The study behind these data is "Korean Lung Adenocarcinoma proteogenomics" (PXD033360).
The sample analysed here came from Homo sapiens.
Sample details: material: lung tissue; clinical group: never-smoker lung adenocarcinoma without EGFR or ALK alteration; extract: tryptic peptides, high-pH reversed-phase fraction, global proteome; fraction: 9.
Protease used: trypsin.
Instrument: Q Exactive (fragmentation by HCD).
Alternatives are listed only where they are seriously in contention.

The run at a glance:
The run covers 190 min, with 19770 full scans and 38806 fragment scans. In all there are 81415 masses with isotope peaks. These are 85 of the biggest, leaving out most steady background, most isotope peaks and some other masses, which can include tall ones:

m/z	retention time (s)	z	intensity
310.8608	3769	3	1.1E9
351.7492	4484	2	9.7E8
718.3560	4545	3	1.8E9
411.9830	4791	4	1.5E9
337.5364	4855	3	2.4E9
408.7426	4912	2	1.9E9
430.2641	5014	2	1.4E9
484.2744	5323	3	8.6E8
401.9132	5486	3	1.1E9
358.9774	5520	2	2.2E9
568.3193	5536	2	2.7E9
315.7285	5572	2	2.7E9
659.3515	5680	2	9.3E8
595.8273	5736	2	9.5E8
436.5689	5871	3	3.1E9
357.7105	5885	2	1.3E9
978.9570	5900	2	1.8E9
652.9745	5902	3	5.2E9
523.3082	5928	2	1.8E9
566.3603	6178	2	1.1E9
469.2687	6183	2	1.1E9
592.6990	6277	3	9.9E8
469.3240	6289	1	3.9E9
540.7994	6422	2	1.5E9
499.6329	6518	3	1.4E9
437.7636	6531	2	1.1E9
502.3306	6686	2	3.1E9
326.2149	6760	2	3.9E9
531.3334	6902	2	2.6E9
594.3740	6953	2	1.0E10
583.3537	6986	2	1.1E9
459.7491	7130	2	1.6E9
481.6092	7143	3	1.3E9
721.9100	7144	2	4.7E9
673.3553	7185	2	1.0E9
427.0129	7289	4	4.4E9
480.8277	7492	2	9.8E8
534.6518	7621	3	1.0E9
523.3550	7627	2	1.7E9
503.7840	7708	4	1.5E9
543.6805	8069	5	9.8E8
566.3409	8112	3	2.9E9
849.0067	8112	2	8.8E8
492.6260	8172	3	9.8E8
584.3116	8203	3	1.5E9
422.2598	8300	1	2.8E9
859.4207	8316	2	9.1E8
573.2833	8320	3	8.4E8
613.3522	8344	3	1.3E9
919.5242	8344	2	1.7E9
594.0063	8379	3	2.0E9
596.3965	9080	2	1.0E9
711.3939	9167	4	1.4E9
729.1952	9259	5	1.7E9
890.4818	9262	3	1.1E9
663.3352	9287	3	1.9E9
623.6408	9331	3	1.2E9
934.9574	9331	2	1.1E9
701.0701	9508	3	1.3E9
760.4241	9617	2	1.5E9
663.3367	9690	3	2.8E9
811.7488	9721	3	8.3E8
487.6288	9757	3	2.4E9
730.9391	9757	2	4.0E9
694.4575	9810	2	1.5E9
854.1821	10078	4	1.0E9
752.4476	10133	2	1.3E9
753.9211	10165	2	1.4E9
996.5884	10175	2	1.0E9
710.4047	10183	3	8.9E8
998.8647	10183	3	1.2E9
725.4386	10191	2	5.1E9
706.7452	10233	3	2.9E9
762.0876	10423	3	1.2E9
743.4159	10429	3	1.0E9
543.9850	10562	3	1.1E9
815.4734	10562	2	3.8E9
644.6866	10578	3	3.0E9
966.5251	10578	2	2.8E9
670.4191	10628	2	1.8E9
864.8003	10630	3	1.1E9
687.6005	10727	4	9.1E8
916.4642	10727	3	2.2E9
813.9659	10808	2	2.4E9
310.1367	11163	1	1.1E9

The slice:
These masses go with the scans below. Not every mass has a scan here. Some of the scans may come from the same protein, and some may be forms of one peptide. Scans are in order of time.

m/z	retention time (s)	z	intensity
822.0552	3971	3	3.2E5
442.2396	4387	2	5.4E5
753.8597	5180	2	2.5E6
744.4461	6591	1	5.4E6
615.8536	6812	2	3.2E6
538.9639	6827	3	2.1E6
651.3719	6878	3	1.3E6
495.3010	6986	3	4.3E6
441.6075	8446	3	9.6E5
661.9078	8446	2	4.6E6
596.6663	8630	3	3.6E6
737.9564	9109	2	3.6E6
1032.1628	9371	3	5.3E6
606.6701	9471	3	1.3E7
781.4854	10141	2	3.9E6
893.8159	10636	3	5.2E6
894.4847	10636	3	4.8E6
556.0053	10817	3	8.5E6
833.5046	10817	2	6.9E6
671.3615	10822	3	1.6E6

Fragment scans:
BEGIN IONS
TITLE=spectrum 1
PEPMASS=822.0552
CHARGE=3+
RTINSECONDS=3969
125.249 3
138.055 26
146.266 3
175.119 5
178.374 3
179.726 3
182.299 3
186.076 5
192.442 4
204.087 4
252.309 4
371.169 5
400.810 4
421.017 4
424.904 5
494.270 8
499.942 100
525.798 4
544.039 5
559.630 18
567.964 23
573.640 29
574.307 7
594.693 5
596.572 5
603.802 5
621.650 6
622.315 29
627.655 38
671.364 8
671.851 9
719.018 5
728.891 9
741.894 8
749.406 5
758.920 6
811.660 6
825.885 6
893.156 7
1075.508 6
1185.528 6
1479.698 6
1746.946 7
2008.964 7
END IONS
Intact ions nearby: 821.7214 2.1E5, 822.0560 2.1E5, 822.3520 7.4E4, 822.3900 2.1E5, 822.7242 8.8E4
Suggested sequence: no peptide assigned

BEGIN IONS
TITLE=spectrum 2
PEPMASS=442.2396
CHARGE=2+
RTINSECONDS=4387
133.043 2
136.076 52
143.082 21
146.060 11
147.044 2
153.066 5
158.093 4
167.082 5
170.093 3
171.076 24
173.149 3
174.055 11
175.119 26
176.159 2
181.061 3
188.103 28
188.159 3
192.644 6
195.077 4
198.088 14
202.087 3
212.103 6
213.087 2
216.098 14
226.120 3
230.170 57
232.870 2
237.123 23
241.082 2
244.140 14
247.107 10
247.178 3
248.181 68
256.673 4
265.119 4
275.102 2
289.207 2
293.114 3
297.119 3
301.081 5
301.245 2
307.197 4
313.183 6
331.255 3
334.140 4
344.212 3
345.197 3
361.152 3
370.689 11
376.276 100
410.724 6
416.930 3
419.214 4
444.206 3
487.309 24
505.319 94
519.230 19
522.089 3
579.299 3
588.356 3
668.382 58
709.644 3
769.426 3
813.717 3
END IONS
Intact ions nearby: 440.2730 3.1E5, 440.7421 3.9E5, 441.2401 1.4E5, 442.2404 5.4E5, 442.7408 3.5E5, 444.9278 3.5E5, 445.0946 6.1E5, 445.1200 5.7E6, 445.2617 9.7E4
Suggested sequence: unidentified

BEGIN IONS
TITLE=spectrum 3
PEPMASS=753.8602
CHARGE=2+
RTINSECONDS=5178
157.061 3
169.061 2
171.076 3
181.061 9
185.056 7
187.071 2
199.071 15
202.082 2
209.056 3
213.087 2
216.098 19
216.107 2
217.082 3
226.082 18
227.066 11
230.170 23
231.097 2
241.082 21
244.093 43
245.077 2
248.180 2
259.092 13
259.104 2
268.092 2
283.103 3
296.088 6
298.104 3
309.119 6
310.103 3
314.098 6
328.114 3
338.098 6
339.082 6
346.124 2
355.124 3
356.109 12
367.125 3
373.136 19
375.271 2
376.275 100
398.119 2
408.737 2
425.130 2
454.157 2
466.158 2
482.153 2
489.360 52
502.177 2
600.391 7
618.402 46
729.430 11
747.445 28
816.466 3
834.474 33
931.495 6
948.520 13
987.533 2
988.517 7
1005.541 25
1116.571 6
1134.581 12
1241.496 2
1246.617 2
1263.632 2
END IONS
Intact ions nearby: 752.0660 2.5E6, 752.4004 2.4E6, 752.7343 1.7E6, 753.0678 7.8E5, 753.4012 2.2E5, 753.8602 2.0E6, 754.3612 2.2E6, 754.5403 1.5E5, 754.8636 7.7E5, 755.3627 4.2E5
Suggested sequence: NEEEGNSEEIK(tmt)
Match probability: 99%
Protein: CAAX prenyl protease 1 homolog (ZMPSTE24, O75844)
Ion assignments: int(EG-H2O) (169.061), int(EG) (187.071), int(SE-H2O) (199.071), int(NS) (202.082), a2+ (216.098), int(SE) (217.082), b2-H2O+ (226.082), b2-NH3+ (227.066), cleaved tag (230.170), int(EE-CO) (231.097), int(EE-H2O) (241.082), b2+ (244.093), int(EE) (259.092), int(GNS) (259.104), int(SEE-H2O) (328.114), int(SEE) (346.124), b3-H2O+ (355.124), b3-NH3+ (356.109), b3+ (373.136), y1+ (376.275), y5-H2O++ (408.737), y2+ (489.360), b4+ (502.177), y3-H2O+ (600.391), y3+ (618.402), y4-H2O+ (729.430), y4+ (747.445), y5-H2O+ (816.466), y5+ (834.474), y6-NH3+ (931.495), y6+ (948.520), y7-H2O+ (987.533), y7-NH3+ (988.517), y7+ (1005.541), y8-H2O+ (1116.571), y8+ (1134.581), y9+ (1263.632)

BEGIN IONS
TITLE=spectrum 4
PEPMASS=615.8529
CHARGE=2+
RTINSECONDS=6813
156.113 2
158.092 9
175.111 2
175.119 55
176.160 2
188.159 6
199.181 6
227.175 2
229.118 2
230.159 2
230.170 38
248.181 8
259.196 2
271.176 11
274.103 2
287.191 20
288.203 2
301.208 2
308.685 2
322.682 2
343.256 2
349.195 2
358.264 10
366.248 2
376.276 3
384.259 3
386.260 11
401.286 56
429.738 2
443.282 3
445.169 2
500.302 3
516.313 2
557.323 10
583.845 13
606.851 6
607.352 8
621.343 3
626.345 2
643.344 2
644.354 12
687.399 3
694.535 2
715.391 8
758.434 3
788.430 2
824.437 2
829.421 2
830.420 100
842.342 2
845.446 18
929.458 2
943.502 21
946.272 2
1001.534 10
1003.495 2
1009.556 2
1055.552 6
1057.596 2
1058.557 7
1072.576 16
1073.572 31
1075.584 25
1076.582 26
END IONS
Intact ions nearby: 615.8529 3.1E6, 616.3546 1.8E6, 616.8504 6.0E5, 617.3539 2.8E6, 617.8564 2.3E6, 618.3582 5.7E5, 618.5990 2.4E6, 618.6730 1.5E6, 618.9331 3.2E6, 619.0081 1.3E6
Suggested sequence: (tmt)-GVGGGSADLIR
Match probability: 99%
Protein: Ral guanine nucleotide dissociation stimulator-like 2 (RGL2, O15211)
Ion assignments: y1-NH3+ (158.092), y1+ (175.119), int(LI-CO) (199.181), int(LI) (227.175), int(DL) (229.118), cleaved tag (230.170), a1+ (259.196), y2-NH3+ (271.176), int(SAD) (274.103), b1+ (287.191), y2+ (288.203), a2+ (358.264), y3-NH3+ (384.259), b2+ (386.260), y3+ (401.286), b3+ (443.282), b4+ (500.302), y4+ (516.313), b5+ (557.323), precursor-H2O++ (606.851), precursor-H2O++ iso1 (607.352), b6-H2O+ (626.345), b6+ (644.354), a7+ (687.399), b7+ (715.391), y8+ (788.430), b8+ (830.420), y9+ (845.446), b9+ (943.502)

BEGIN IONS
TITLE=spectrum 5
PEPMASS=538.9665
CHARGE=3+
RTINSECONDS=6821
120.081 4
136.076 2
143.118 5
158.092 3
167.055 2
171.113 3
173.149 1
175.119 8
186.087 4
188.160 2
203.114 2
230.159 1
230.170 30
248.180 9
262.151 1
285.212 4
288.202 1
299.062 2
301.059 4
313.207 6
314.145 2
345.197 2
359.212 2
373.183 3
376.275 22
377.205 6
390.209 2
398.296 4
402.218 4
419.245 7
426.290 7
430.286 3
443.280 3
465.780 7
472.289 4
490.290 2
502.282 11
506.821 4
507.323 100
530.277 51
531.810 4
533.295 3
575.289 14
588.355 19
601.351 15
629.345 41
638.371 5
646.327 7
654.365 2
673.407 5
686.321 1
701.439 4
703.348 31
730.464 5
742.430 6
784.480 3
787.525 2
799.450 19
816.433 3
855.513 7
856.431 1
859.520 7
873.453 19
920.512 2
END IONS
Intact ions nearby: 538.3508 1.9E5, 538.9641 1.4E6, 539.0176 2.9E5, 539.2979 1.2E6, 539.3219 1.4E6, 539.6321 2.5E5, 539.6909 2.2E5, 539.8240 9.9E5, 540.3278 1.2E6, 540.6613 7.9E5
Suggested sequence: none found

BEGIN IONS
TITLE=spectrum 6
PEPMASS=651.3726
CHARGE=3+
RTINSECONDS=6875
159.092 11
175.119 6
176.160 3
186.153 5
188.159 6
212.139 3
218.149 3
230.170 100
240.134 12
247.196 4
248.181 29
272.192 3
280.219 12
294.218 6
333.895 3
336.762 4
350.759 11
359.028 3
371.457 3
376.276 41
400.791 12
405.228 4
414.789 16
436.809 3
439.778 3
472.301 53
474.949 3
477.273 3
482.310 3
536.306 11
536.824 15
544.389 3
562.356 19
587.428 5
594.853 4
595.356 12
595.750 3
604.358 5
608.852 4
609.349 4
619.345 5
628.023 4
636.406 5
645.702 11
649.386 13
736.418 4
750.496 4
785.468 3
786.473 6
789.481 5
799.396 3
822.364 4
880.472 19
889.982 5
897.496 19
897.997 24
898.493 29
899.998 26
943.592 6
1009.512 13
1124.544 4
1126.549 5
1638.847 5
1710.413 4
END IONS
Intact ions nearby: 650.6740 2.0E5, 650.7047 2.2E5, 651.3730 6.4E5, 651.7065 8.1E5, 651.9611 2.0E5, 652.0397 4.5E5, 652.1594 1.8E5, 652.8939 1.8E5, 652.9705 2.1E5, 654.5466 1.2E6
Suggested sequence: (tmt)-K(tmt)LQDEGSSSWK(tmt)
Match probability: 99%
Protein: Acetyl-coenzyme A transporter 1 (SLC33A1, O00400)
Ion assignments: immonium W (159.092), cleaved tag (230.170), b1++ (294.218), b2++ (350.759), y1+ (376.276), b3++ (414.789), b4++ (472.301), b5++ (536.824), y2+ (562.356), b1+ (587.428), b7++ (608.852), b7++ iso1 (609.349), precursor-NH3+++ (645.702), y3+ (649.386), y4+ (736.418), y6+ (880.472), b4+ (943.592), y7+ (1009.512), y8+ (1124.544)

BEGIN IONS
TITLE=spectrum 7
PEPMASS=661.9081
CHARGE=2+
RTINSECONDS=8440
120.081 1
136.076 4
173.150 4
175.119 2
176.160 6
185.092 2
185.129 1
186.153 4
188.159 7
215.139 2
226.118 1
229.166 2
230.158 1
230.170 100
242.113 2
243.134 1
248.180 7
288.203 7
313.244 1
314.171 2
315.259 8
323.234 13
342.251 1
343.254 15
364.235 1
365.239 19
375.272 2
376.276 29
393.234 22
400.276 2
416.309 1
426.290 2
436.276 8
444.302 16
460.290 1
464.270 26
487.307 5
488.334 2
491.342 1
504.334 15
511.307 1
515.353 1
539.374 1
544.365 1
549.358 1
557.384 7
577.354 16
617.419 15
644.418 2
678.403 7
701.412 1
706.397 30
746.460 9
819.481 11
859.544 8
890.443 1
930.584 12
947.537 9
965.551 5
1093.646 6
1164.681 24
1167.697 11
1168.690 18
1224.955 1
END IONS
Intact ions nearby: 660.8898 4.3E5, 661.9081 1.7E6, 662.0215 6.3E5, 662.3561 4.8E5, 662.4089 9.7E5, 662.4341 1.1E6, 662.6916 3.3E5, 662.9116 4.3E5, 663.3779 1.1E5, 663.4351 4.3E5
Suggested sequence: (tmt)-YALELQK(tmt)
Match probability: 99%
Protein: Alkaline phosphatase, tissue-nonspecific isozyme (ALPL, P05186)
Ion assignments: immonium Y (136.076), int(AL) (185.129), int(LE-CO) (215.139), cleaved tag (230.170), int(LE) (243.134), int(ALE) (314.171), a1+ (365.239), y1+ (376.276), b1+ (393.234), a2+ (436.276), b2+ (464.270), y2-NH3+ (487.307), y2+ (504.334), a3+ (549.358), b3+ (577.354), y3+ (617.419), a4+ (678.403), b4+ (706.397), y4+ (746.460), b5+ (819.481), y5+ (859.544), y6+ (930.584), b6+ (947.537)

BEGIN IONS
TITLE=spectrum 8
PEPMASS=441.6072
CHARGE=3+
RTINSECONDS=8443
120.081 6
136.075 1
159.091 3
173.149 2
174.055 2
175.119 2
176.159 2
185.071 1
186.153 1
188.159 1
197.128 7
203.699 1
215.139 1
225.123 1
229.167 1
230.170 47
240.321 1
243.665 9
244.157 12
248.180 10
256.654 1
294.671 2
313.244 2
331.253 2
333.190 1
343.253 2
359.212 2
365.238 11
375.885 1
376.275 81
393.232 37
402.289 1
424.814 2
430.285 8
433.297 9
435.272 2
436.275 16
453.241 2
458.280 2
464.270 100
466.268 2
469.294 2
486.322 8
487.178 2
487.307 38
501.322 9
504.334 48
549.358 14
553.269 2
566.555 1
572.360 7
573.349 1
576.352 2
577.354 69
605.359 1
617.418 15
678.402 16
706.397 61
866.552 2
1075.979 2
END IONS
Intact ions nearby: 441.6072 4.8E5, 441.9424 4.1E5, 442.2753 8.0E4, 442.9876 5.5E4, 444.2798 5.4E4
Same neutral mass as scan 7, at another charge and at about the same time. The peaks in common include scan 7's b1+, b2+, b3+, b4+, y1+, y2+ and y3+.
Suggested sequence: (tmt)-YALELQK(tmt)
Match probability: 98%
Protein: Alkaline phosphatase, tissue-nonspecific isozyme (ALPL, P05186)
Ion assignments: immonium Y (136.075), cleaved tag (230.170), y2-NH3++ (244.157), a1+ (365.238), y1+ (376.275), b1+ (393.232), a2+ (436.275), b2+ (464.270), y2-H2O+ (486.322), y2-NH3+ (487.307), y2+ (504.334), a3+ (549.358), b3+ (577.354), y3+ (617.418), a4+ (678.402), b4+ (706.397)

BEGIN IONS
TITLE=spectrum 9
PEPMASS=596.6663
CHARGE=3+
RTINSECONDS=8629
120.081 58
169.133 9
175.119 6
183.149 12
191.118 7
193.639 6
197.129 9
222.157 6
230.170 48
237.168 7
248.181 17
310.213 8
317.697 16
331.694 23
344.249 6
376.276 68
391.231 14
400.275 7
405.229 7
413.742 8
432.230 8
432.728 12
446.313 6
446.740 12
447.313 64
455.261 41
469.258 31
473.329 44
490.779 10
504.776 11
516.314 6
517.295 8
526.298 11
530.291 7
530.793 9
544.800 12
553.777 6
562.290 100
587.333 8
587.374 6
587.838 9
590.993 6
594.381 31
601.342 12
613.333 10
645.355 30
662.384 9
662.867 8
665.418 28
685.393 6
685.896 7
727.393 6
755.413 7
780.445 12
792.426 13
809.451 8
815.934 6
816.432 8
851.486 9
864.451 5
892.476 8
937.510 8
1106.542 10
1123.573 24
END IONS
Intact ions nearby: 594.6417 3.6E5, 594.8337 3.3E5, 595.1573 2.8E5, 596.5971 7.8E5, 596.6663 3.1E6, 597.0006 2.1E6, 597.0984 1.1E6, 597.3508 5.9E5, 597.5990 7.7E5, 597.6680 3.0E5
Suggested sequence: (tmt)-RFEFQADAFAK(tmt)
Match probability: 99%
Protein: CAAX prenyl protease 1 homolog (ZMPSTE24, O75844)
Ion assignments: immonium F (120.081), b1++ (193.639), cleaved tag (230.170), b3++ (331.694), y1+ (376.276), b4++ (405.229), y2+ (447.313), b5++ (469.258), b6++ (504.776), b2-NH3+ (516.314), b7-NH3++ (553.777), b7++ (562.290), precursor-NH3+++ (590.993), y3+ (594.381), b3-NH3+ (645.355), b3+ (662.384), y4+ (665.418), y5+ (780.445), b4-NH3+ (792.426), b4+ (809.451), y6+ (851.486), b5+ (937.510), b7-NH3+ (1106.542), b7+ (1123.573)

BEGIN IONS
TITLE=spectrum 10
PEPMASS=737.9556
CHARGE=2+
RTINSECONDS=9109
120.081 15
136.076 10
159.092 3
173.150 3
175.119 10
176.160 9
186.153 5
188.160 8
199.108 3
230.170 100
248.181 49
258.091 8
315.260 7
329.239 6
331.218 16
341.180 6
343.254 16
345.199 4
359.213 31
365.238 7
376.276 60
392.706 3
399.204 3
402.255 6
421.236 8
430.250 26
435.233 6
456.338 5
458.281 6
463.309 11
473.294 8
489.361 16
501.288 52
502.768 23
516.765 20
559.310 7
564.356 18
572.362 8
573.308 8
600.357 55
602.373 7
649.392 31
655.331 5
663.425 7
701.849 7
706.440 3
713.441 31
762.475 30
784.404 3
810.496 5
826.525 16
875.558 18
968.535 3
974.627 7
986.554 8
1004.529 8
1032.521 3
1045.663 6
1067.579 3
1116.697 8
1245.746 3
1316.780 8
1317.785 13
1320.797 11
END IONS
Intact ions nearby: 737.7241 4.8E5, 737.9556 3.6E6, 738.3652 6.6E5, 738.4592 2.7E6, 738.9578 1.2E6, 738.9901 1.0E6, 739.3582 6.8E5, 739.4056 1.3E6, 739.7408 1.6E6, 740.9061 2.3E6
Suggested sequence: (tmt)-EAAVIIC(cam)IK(tmt)
Match probability: 99%
Protein: Telomeric repeat-binding factor 2 (TERF2, Q15554)
Ion assignments: cleaved tag (230.170), a1+ (331.218), b1+ (359.213), y1+ (376.276), a2+ (402.255), b2+ (430.250), a3+ (473.294), y2+ (489.361), b3+ (501.288), a4+ (572.362), b4+ (600.357), y3+ (649.392), b5+ (713.441), y4+ (762.475), b6+ (826.525), y5+ (875.558), b7-H2O+ (968.535), y6+ (974.627), b7+ (986.554), y7+ (1045.663), y8+ (1116.697)

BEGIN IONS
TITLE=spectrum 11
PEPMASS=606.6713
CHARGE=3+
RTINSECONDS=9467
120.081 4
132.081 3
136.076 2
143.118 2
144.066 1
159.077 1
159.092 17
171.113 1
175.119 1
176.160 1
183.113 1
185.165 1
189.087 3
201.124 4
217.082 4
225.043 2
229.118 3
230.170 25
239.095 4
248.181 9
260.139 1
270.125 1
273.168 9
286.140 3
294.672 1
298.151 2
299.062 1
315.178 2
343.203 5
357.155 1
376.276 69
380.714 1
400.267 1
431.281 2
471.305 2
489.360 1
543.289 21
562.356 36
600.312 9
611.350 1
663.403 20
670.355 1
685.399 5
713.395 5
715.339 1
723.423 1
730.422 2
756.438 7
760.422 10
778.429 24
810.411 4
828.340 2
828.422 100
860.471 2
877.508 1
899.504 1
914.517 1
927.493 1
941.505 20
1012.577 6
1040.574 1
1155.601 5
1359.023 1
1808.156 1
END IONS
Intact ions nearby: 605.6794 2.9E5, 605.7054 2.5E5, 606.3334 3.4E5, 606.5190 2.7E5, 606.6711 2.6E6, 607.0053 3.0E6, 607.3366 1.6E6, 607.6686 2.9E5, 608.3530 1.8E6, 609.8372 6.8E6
Suggested sequence: GTRLDGLDLVDTWK(tmt)
Match probability: 99%
Protein: Alkaline phosphatase, tissue-nonspecific isozyme (ALPL, P05186)
Ion assignments: int(GL-CO) (143.118), b2+ (159.077), immonium W (159.092), int(GL) (171.113), int(DT-CO) (189.087), int(LD-CO) (201.124), int(DT) (217.082), int(LD) (229.118), cleaved tag (230.170), y2-NH3++ (273.168), int(LDG) (286.140), b3-NH3+ (298.151), b3+ (315.178), y1+ (376.276), y4-H2O++ (380.714), b5+ (543.289), y2+ (562.356), b6+ (600.312), y3+ (663.403), a7+ (685.399), b7+ (713.395), y4-H2O+ (760.422), y4+ (778.429), b8-H2O+ (810.411), b8+ (828.422), y5-NH3+ (860.471), b9+ (941.505), a10+ (1012.577), b10+ (1040.574), b11+ (1155.601)

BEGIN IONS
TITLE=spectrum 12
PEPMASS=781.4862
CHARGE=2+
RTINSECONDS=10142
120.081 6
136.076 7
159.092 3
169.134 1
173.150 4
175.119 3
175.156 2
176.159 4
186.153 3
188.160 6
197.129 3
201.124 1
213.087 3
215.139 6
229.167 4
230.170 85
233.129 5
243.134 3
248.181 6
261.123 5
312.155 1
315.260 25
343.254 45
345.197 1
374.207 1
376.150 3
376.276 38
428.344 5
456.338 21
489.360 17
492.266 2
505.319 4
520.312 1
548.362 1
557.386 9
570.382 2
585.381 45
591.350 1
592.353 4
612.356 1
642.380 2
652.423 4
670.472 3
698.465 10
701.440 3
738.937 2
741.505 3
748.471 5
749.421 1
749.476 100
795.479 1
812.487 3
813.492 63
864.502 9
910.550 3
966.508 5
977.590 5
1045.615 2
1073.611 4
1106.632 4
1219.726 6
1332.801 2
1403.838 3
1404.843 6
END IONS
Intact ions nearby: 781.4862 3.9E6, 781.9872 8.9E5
Suggested sequence: (tmt)-LLEIDPYLK(tmt)
Match probability: 90%
Protein: 1,4-alpha-glucan-branching enzyme (GBE1, Q04446)
Ion assignments: immonium Y (136.076), int(DP) (213.087), int(LE-CO) (215.139), cleaved tag (230.170), int(PY-CO) (233.129), int(LE) (243.134), int(PY) (261.123), a1+ (315.260), b1+ (343.254), int(PYL) (374.207), int(DPY) (376.150), y1+ (376.276), a2+ (428.344), b2+ (456.338), y2+ (489.360), a3+ (557.386), b3+ (585.381), y3+ (652.423), a4+ (670.472), b4+ (698.465), y4+ (749.476), b5-H2O+ (795.479), b5+ (813.492), y5+ (864.502), b6+ (910.550), y6+ (977.590), a7+ (1045.615), b7+ (1073.611), y7+ (1106.632)

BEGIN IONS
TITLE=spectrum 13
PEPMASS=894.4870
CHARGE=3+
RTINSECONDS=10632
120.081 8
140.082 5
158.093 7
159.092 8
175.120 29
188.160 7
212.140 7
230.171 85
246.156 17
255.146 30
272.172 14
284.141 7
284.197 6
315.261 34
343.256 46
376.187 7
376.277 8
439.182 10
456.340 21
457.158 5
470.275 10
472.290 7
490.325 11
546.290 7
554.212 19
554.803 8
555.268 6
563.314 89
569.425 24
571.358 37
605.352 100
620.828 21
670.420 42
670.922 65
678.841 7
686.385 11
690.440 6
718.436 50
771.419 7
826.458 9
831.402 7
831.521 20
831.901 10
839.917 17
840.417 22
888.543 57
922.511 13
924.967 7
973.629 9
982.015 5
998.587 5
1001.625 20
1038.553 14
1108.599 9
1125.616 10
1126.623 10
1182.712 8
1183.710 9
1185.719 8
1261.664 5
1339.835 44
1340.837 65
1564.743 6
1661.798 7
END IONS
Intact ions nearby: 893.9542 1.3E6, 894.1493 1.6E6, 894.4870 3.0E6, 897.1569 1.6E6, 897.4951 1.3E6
Suggested sequence: (tmt)-IFDLIGLPPEDDWPRDVSLPR as its M+2 isotope
Match probability: 99%
Protein: Cyclin-dependent kinase 4 (CDK4, P11802)
Ion assignments: immonium F (120.081), y1-NH3+ (158.093), immonium W (159.092), y1+ (175.120), cleaved tag (230.171), y2-NH3+ (255.146), y2+ (272.172), int(WP) (284.141), int(LIG) (284.197), a1+ (315.261), b1+ (343.256), int(FDL) (376.187), int(PPED) (439.182), int(PEDD) (457.158), y8++ (470.275), y4+ (472.290), b2+ (490.325), int(PPEDD) (554.212), y9-NH3++ (554.803), int(DWPR) (555.268), y9++ (563.314), y5+ (571.358), b3+ (605.352), y10++ (620.828), y6+ (686.385), a4+ (690.440), b4+ (718.436), y14-NH3++ (831.402), b5+ (831.521), y14-NH3++ iso1 (831.901), y14++ (839.917), y14++ iso1 (840.417), b6+ (888.543), y8-NH3+ (922.511), y16++ (924.967), a7+ (973.629), b7+ (1001.625), y9-NH3+ (1108.599), y9+ (1125.616), y9+ iso1 (1126.623), y13-NH3+ (1564.743), y14-NH3+ (1661.798)

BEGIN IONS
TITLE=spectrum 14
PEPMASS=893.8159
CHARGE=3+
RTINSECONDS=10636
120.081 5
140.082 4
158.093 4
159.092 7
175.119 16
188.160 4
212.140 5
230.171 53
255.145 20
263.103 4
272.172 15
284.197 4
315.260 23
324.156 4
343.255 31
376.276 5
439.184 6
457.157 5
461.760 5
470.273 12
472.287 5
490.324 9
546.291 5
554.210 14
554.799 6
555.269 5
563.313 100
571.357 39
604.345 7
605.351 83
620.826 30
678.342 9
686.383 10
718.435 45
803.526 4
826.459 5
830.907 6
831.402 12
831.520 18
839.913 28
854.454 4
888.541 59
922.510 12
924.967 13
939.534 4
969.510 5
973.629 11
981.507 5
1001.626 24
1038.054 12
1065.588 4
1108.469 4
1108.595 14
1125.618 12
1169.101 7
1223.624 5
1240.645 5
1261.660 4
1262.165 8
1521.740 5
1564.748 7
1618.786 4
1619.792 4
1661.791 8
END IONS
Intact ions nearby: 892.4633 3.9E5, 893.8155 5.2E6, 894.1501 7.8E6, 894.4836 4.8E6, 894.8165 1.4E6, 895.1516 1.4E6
Suggested sequence: (tmt)-IFDLIGLPPEDDWPRDVSLPR
Match probability: 99%
Protein: Cyclin-dependent kinase 4 (CDK4, P11802)
Ion assignments: immonium F (120.081), y1-NH3+ (158.093), immonium W (159.092), y1+ (175.119), cleaved tag (230.171), y2-NH3+ (255.145), int(FD) (263.103), y2+ (272.172), int(LIG) (284.197), a1+ (315.260), int(PPE) (324.156), b1+ (343.255), int(PPED) (439.184), int(PEDD) (457.157), y8-NH3++ (461.760), y8++ (470.273), y4+ (472.287), b2+ (490.324), int(PPEDD) (554.210), y9-NH3++ (554.799), int(DWPR) (555.269), y9++ (563.313), y5+ (571.357), b3+ (605.351), y10++ (620.826), y11++ (678.342), y6+ (686.383), b4+ (718.435), a5+ (803.526), y14-H2O++ (830.907), y14-NH3++ (831.402), b5+ (831.520), y14++ (839.913), b6+ (888.541), y8-NH3+ (922.510), y16++ (924.967), y8+ (939.534), a7+ (973.629), y17++ (981.507), b7+ (1001.626), y18++ (1038.054), y9-NH3+ (1108.595), y9+ (1125.618), y20++ (1169.101), y10-NH3+ (1223.624), y10+ (1240.645), y13-NH3+ (1564.748), y14-NH3+ (1661.791)

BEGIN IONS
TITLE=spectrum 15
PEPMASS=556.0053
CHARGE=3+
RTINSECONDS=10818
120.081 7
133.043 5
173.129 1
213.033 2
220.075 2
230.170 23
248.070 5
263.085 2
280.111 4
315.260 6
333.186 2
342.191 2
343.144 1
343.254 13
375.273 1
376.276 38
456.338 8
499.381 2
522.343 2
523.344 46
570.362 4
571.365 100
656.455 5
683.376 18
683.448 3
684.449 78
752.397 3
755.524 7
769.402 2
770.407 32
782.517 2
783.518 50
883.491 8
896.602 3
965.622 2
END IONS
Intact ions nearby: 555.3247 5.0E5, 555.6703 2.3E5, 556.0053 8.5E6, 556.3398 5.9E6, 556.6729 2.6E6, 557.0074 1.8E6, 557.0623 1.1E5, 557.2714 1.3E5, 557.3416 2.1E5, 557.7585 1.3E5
Suggested sequence: (tmt)-ILDLVISC(cam)FK(tmt)
Match probability: 99%
Protein: Histidine--tRNA ligase, mitochondrial (HARS2, P49590)
Ion assignments: immonium F (120.081), immonium C(cam) (133.043), int(SC(cam)-CO) (220.075), cleaved tag (230.170), int(SC(cam)) (248.070), a1+ (315.260), y3++ (342.191), b1+ (343.254), y1+ (376.276), b2+ (456.338), y2+ (523.344), b3+ (571.365), a4+ (656.455), y3+ (683.376), b4+ (684.449), y4-H2O+ (752.397), a5+ (755.524), y4+ (770.407), b5+ (783.518), y5+ (883.491), b6+ (896.602), b7-H2O+ (965.622)

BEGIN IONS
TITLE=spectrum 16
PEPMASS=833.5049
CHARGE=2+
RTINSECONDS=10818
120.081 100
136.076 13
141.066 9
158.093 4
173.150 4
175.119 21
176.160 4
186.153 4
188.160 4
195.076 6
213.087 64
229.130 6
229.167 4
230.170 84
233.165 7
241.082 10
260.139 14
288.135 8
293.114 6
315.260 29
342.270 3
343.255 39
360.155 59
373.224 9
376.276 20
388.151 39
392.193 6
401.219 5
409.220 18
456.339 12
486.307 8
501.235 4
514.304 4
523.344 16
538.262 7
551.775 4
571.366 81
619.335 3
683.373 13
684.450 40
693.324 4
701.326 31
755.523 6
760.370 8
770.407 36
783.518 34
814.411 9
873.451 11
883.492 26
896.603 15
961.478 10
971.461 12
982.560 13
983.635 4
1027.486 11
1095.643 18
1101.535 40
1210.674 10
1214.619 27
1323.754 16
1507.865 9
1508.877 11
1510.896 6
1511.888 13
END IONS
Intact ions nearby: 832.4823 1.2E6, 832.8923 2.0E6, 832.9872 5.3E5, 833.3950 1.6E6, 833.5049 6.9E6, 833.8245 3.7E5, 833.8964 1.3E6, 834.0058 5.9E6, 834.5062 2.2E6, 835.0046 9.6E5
The same neutral mass as scan 15, in a different charge state and at about the same time. Recurring here: scan 15's b4+, b5+, b6+, y1+, y2+, y3+, y4+ and y5+.
Suggested sequence: (tmt)-ILDLVISC(cam)FK(tmt)
Match probability: 99%
Protein: Histidine--tRNA ligase, mitochondrial (HARS2, P49590)
Ion assignments: immonium F (120.081), cleaved tag (230.170), a1+ (315.260), b1+ (343.255), y1+ (376.276), b2+ (456.339), y2+ (523.344), b3+ (571.366), y3+ (683.373), b4+ (684.450), a5+ (755.523), y4+ (770.407), b5+ (783.518), y5+ (883.492), b6+ (896.603), y6+ (982.560), b7+ (983.635), y7+ (1095.643), y8+ (1210.674), y9+ (1323.754)

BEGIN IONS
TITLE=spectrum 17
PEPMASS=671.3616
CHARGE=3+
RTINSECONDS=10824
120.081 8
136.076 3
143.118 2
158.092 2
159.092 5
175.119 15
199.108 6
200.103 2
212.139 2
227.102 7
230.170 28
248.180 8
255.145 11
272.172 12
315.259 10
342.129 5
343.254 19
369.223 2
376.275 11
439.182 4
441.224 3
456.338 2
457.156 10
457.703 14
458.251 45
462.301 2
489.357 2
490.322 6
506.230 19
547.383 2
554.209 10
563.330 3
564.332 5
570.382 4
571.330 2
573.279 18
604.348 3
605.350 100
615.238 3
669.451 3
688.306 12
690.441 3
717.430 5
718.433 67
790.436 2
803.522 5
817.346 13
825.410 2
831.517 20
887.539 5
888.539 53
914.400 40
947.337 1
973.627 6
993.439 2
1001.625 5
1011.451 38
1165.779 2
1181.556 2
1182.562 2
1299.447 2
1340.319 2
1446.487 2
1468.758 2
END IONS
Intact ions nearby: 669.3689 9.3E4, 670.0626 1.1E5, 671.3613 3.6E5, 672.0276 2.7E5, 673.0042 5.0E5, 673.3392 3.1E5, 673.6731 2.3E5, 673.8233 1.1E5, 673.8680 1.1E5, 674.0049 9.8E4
Against scan 14, the neutral mass is about 667.36 Da lighter. Recurring here: scan 14's b2+, b3+, b4+, b5+, b6+, b7+, y1+ and y2+. Shifted by that mass, divided by the ion's charge: that scan's y9+ to 458.251 (y3+ here), y10+ to 573.279 (y4+ here), y14++ to 506.230 (y8++ here).
Suggested sequence: (tmt)-IFDLIGLPPEDDWPR
Match probability: 99%
Protein: Cyclin-dependent kinase 4 (CDK4, P11802)
Ion assignments: immonium F (120.081), y1-NH3+ (158.092), immonium W (159.092), y1+ (175.119), int(PE-CO) (199.108), int(PE) (227.102), cleaved tag (230.170), y2-NH3+ (255.145), y2+ (272.172), a1+ (315.259), int(PED) (342.129), b1+ (343.254), int(PPED) (439.182), y3-NH3+ (441.224), int(PEDD) (457.156), y7++ (457.703), y3+ (458.251), b2+ (490.322), y8++ (506.230), int(PPEDD) (554.209), y4+ (573.279), b3+ (605.350), y5+ (688.306), a4+ (690.441), b4+ (718.433), a5+ (803.522), y6+ (817.346), b5+ (831.517), b6+ (888.539), y7+ (914.400), a7+ (973.627), y8-H2O+ (993.439), b7+ (1001.625), y8+ (1011.451), y10+ (1181.556), y10+ iso1 (1182.562)

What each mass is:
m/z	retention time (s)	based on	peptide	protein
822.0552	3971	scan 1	no label	-
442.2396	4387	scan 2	no label	-
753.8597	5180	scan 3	NEEEGNSEEIK(tmt)	ZMPSTE24
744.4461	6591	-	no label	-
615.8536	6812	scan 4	(tmt)-GVGGGSADLIR	RGL2
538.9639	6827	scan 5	no label	-
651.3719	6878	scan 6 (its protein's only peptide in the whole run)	(tmt)-K(tmt)LQDEGSSSWK(tmt)	SLC33A1 (rests on one peptide)
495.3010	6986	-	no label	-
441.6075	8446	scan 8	(tmt)-YALELQK(tmt)	ALPL
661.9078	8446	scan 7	(tmt)-YALELQK(tmt)	ALPL
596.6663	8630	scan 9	(tmt)-RFEFQADAFAK(tmt)	ZMPSTE24
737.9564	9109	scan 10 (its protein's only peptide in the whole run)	(tmt)-EAAVIIC(cam)IK(tmt)	TERF2 (rests on one peptide)
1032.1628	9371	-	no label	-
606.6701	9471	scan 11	GTRLDGLDLVDTWK(tmt)	ALPL
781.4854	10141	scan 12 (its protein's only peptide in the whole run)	(tmt)-LLEIDPYLK(tmt)	GBE1 (rests on one peptide)
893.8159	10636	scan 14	(tmt)-IFDLIGLPPEDDWPRDVSLPR	CDK4
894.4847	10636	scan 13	(tmt)-IFDLIGLPPEDDWPRDVSLPR as its M+2 isotope	CDK4
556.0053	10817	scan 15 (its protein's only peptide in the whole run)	(tmt)-ILDLVISC(cam)FK(tmt)	HARS2 (rests on one peptide)
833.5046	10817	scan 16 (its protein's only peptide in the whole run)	(tmt)-ILDLVISC(cam)FK(tmt)	HARS2 (rests on one peptide)
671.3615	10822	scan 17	(tmt)-IFDLIGLPPEDDWPR	CDK4

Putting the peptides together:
- Scans 3 and 9: 2 peptides of CAAX prenyl protease 1 homolog (ZMPSTE24, O75844). These scans cover residues 304-314 and 413-423 of its 475 residues.
- Scans 7, 8 and 11: 2 peptides of Alkaline phosphatase, tissue-nonspecific isozyme (ALPL, P05186). These scans cover residues 39-45 and 244-257 of its 524 residues.
- Scans 13, 14 and 17: 2 peptides of Cyclin-dependent kinase 4 (CDK4, P11802). These scans cover residues 226-246 of its 303 residues.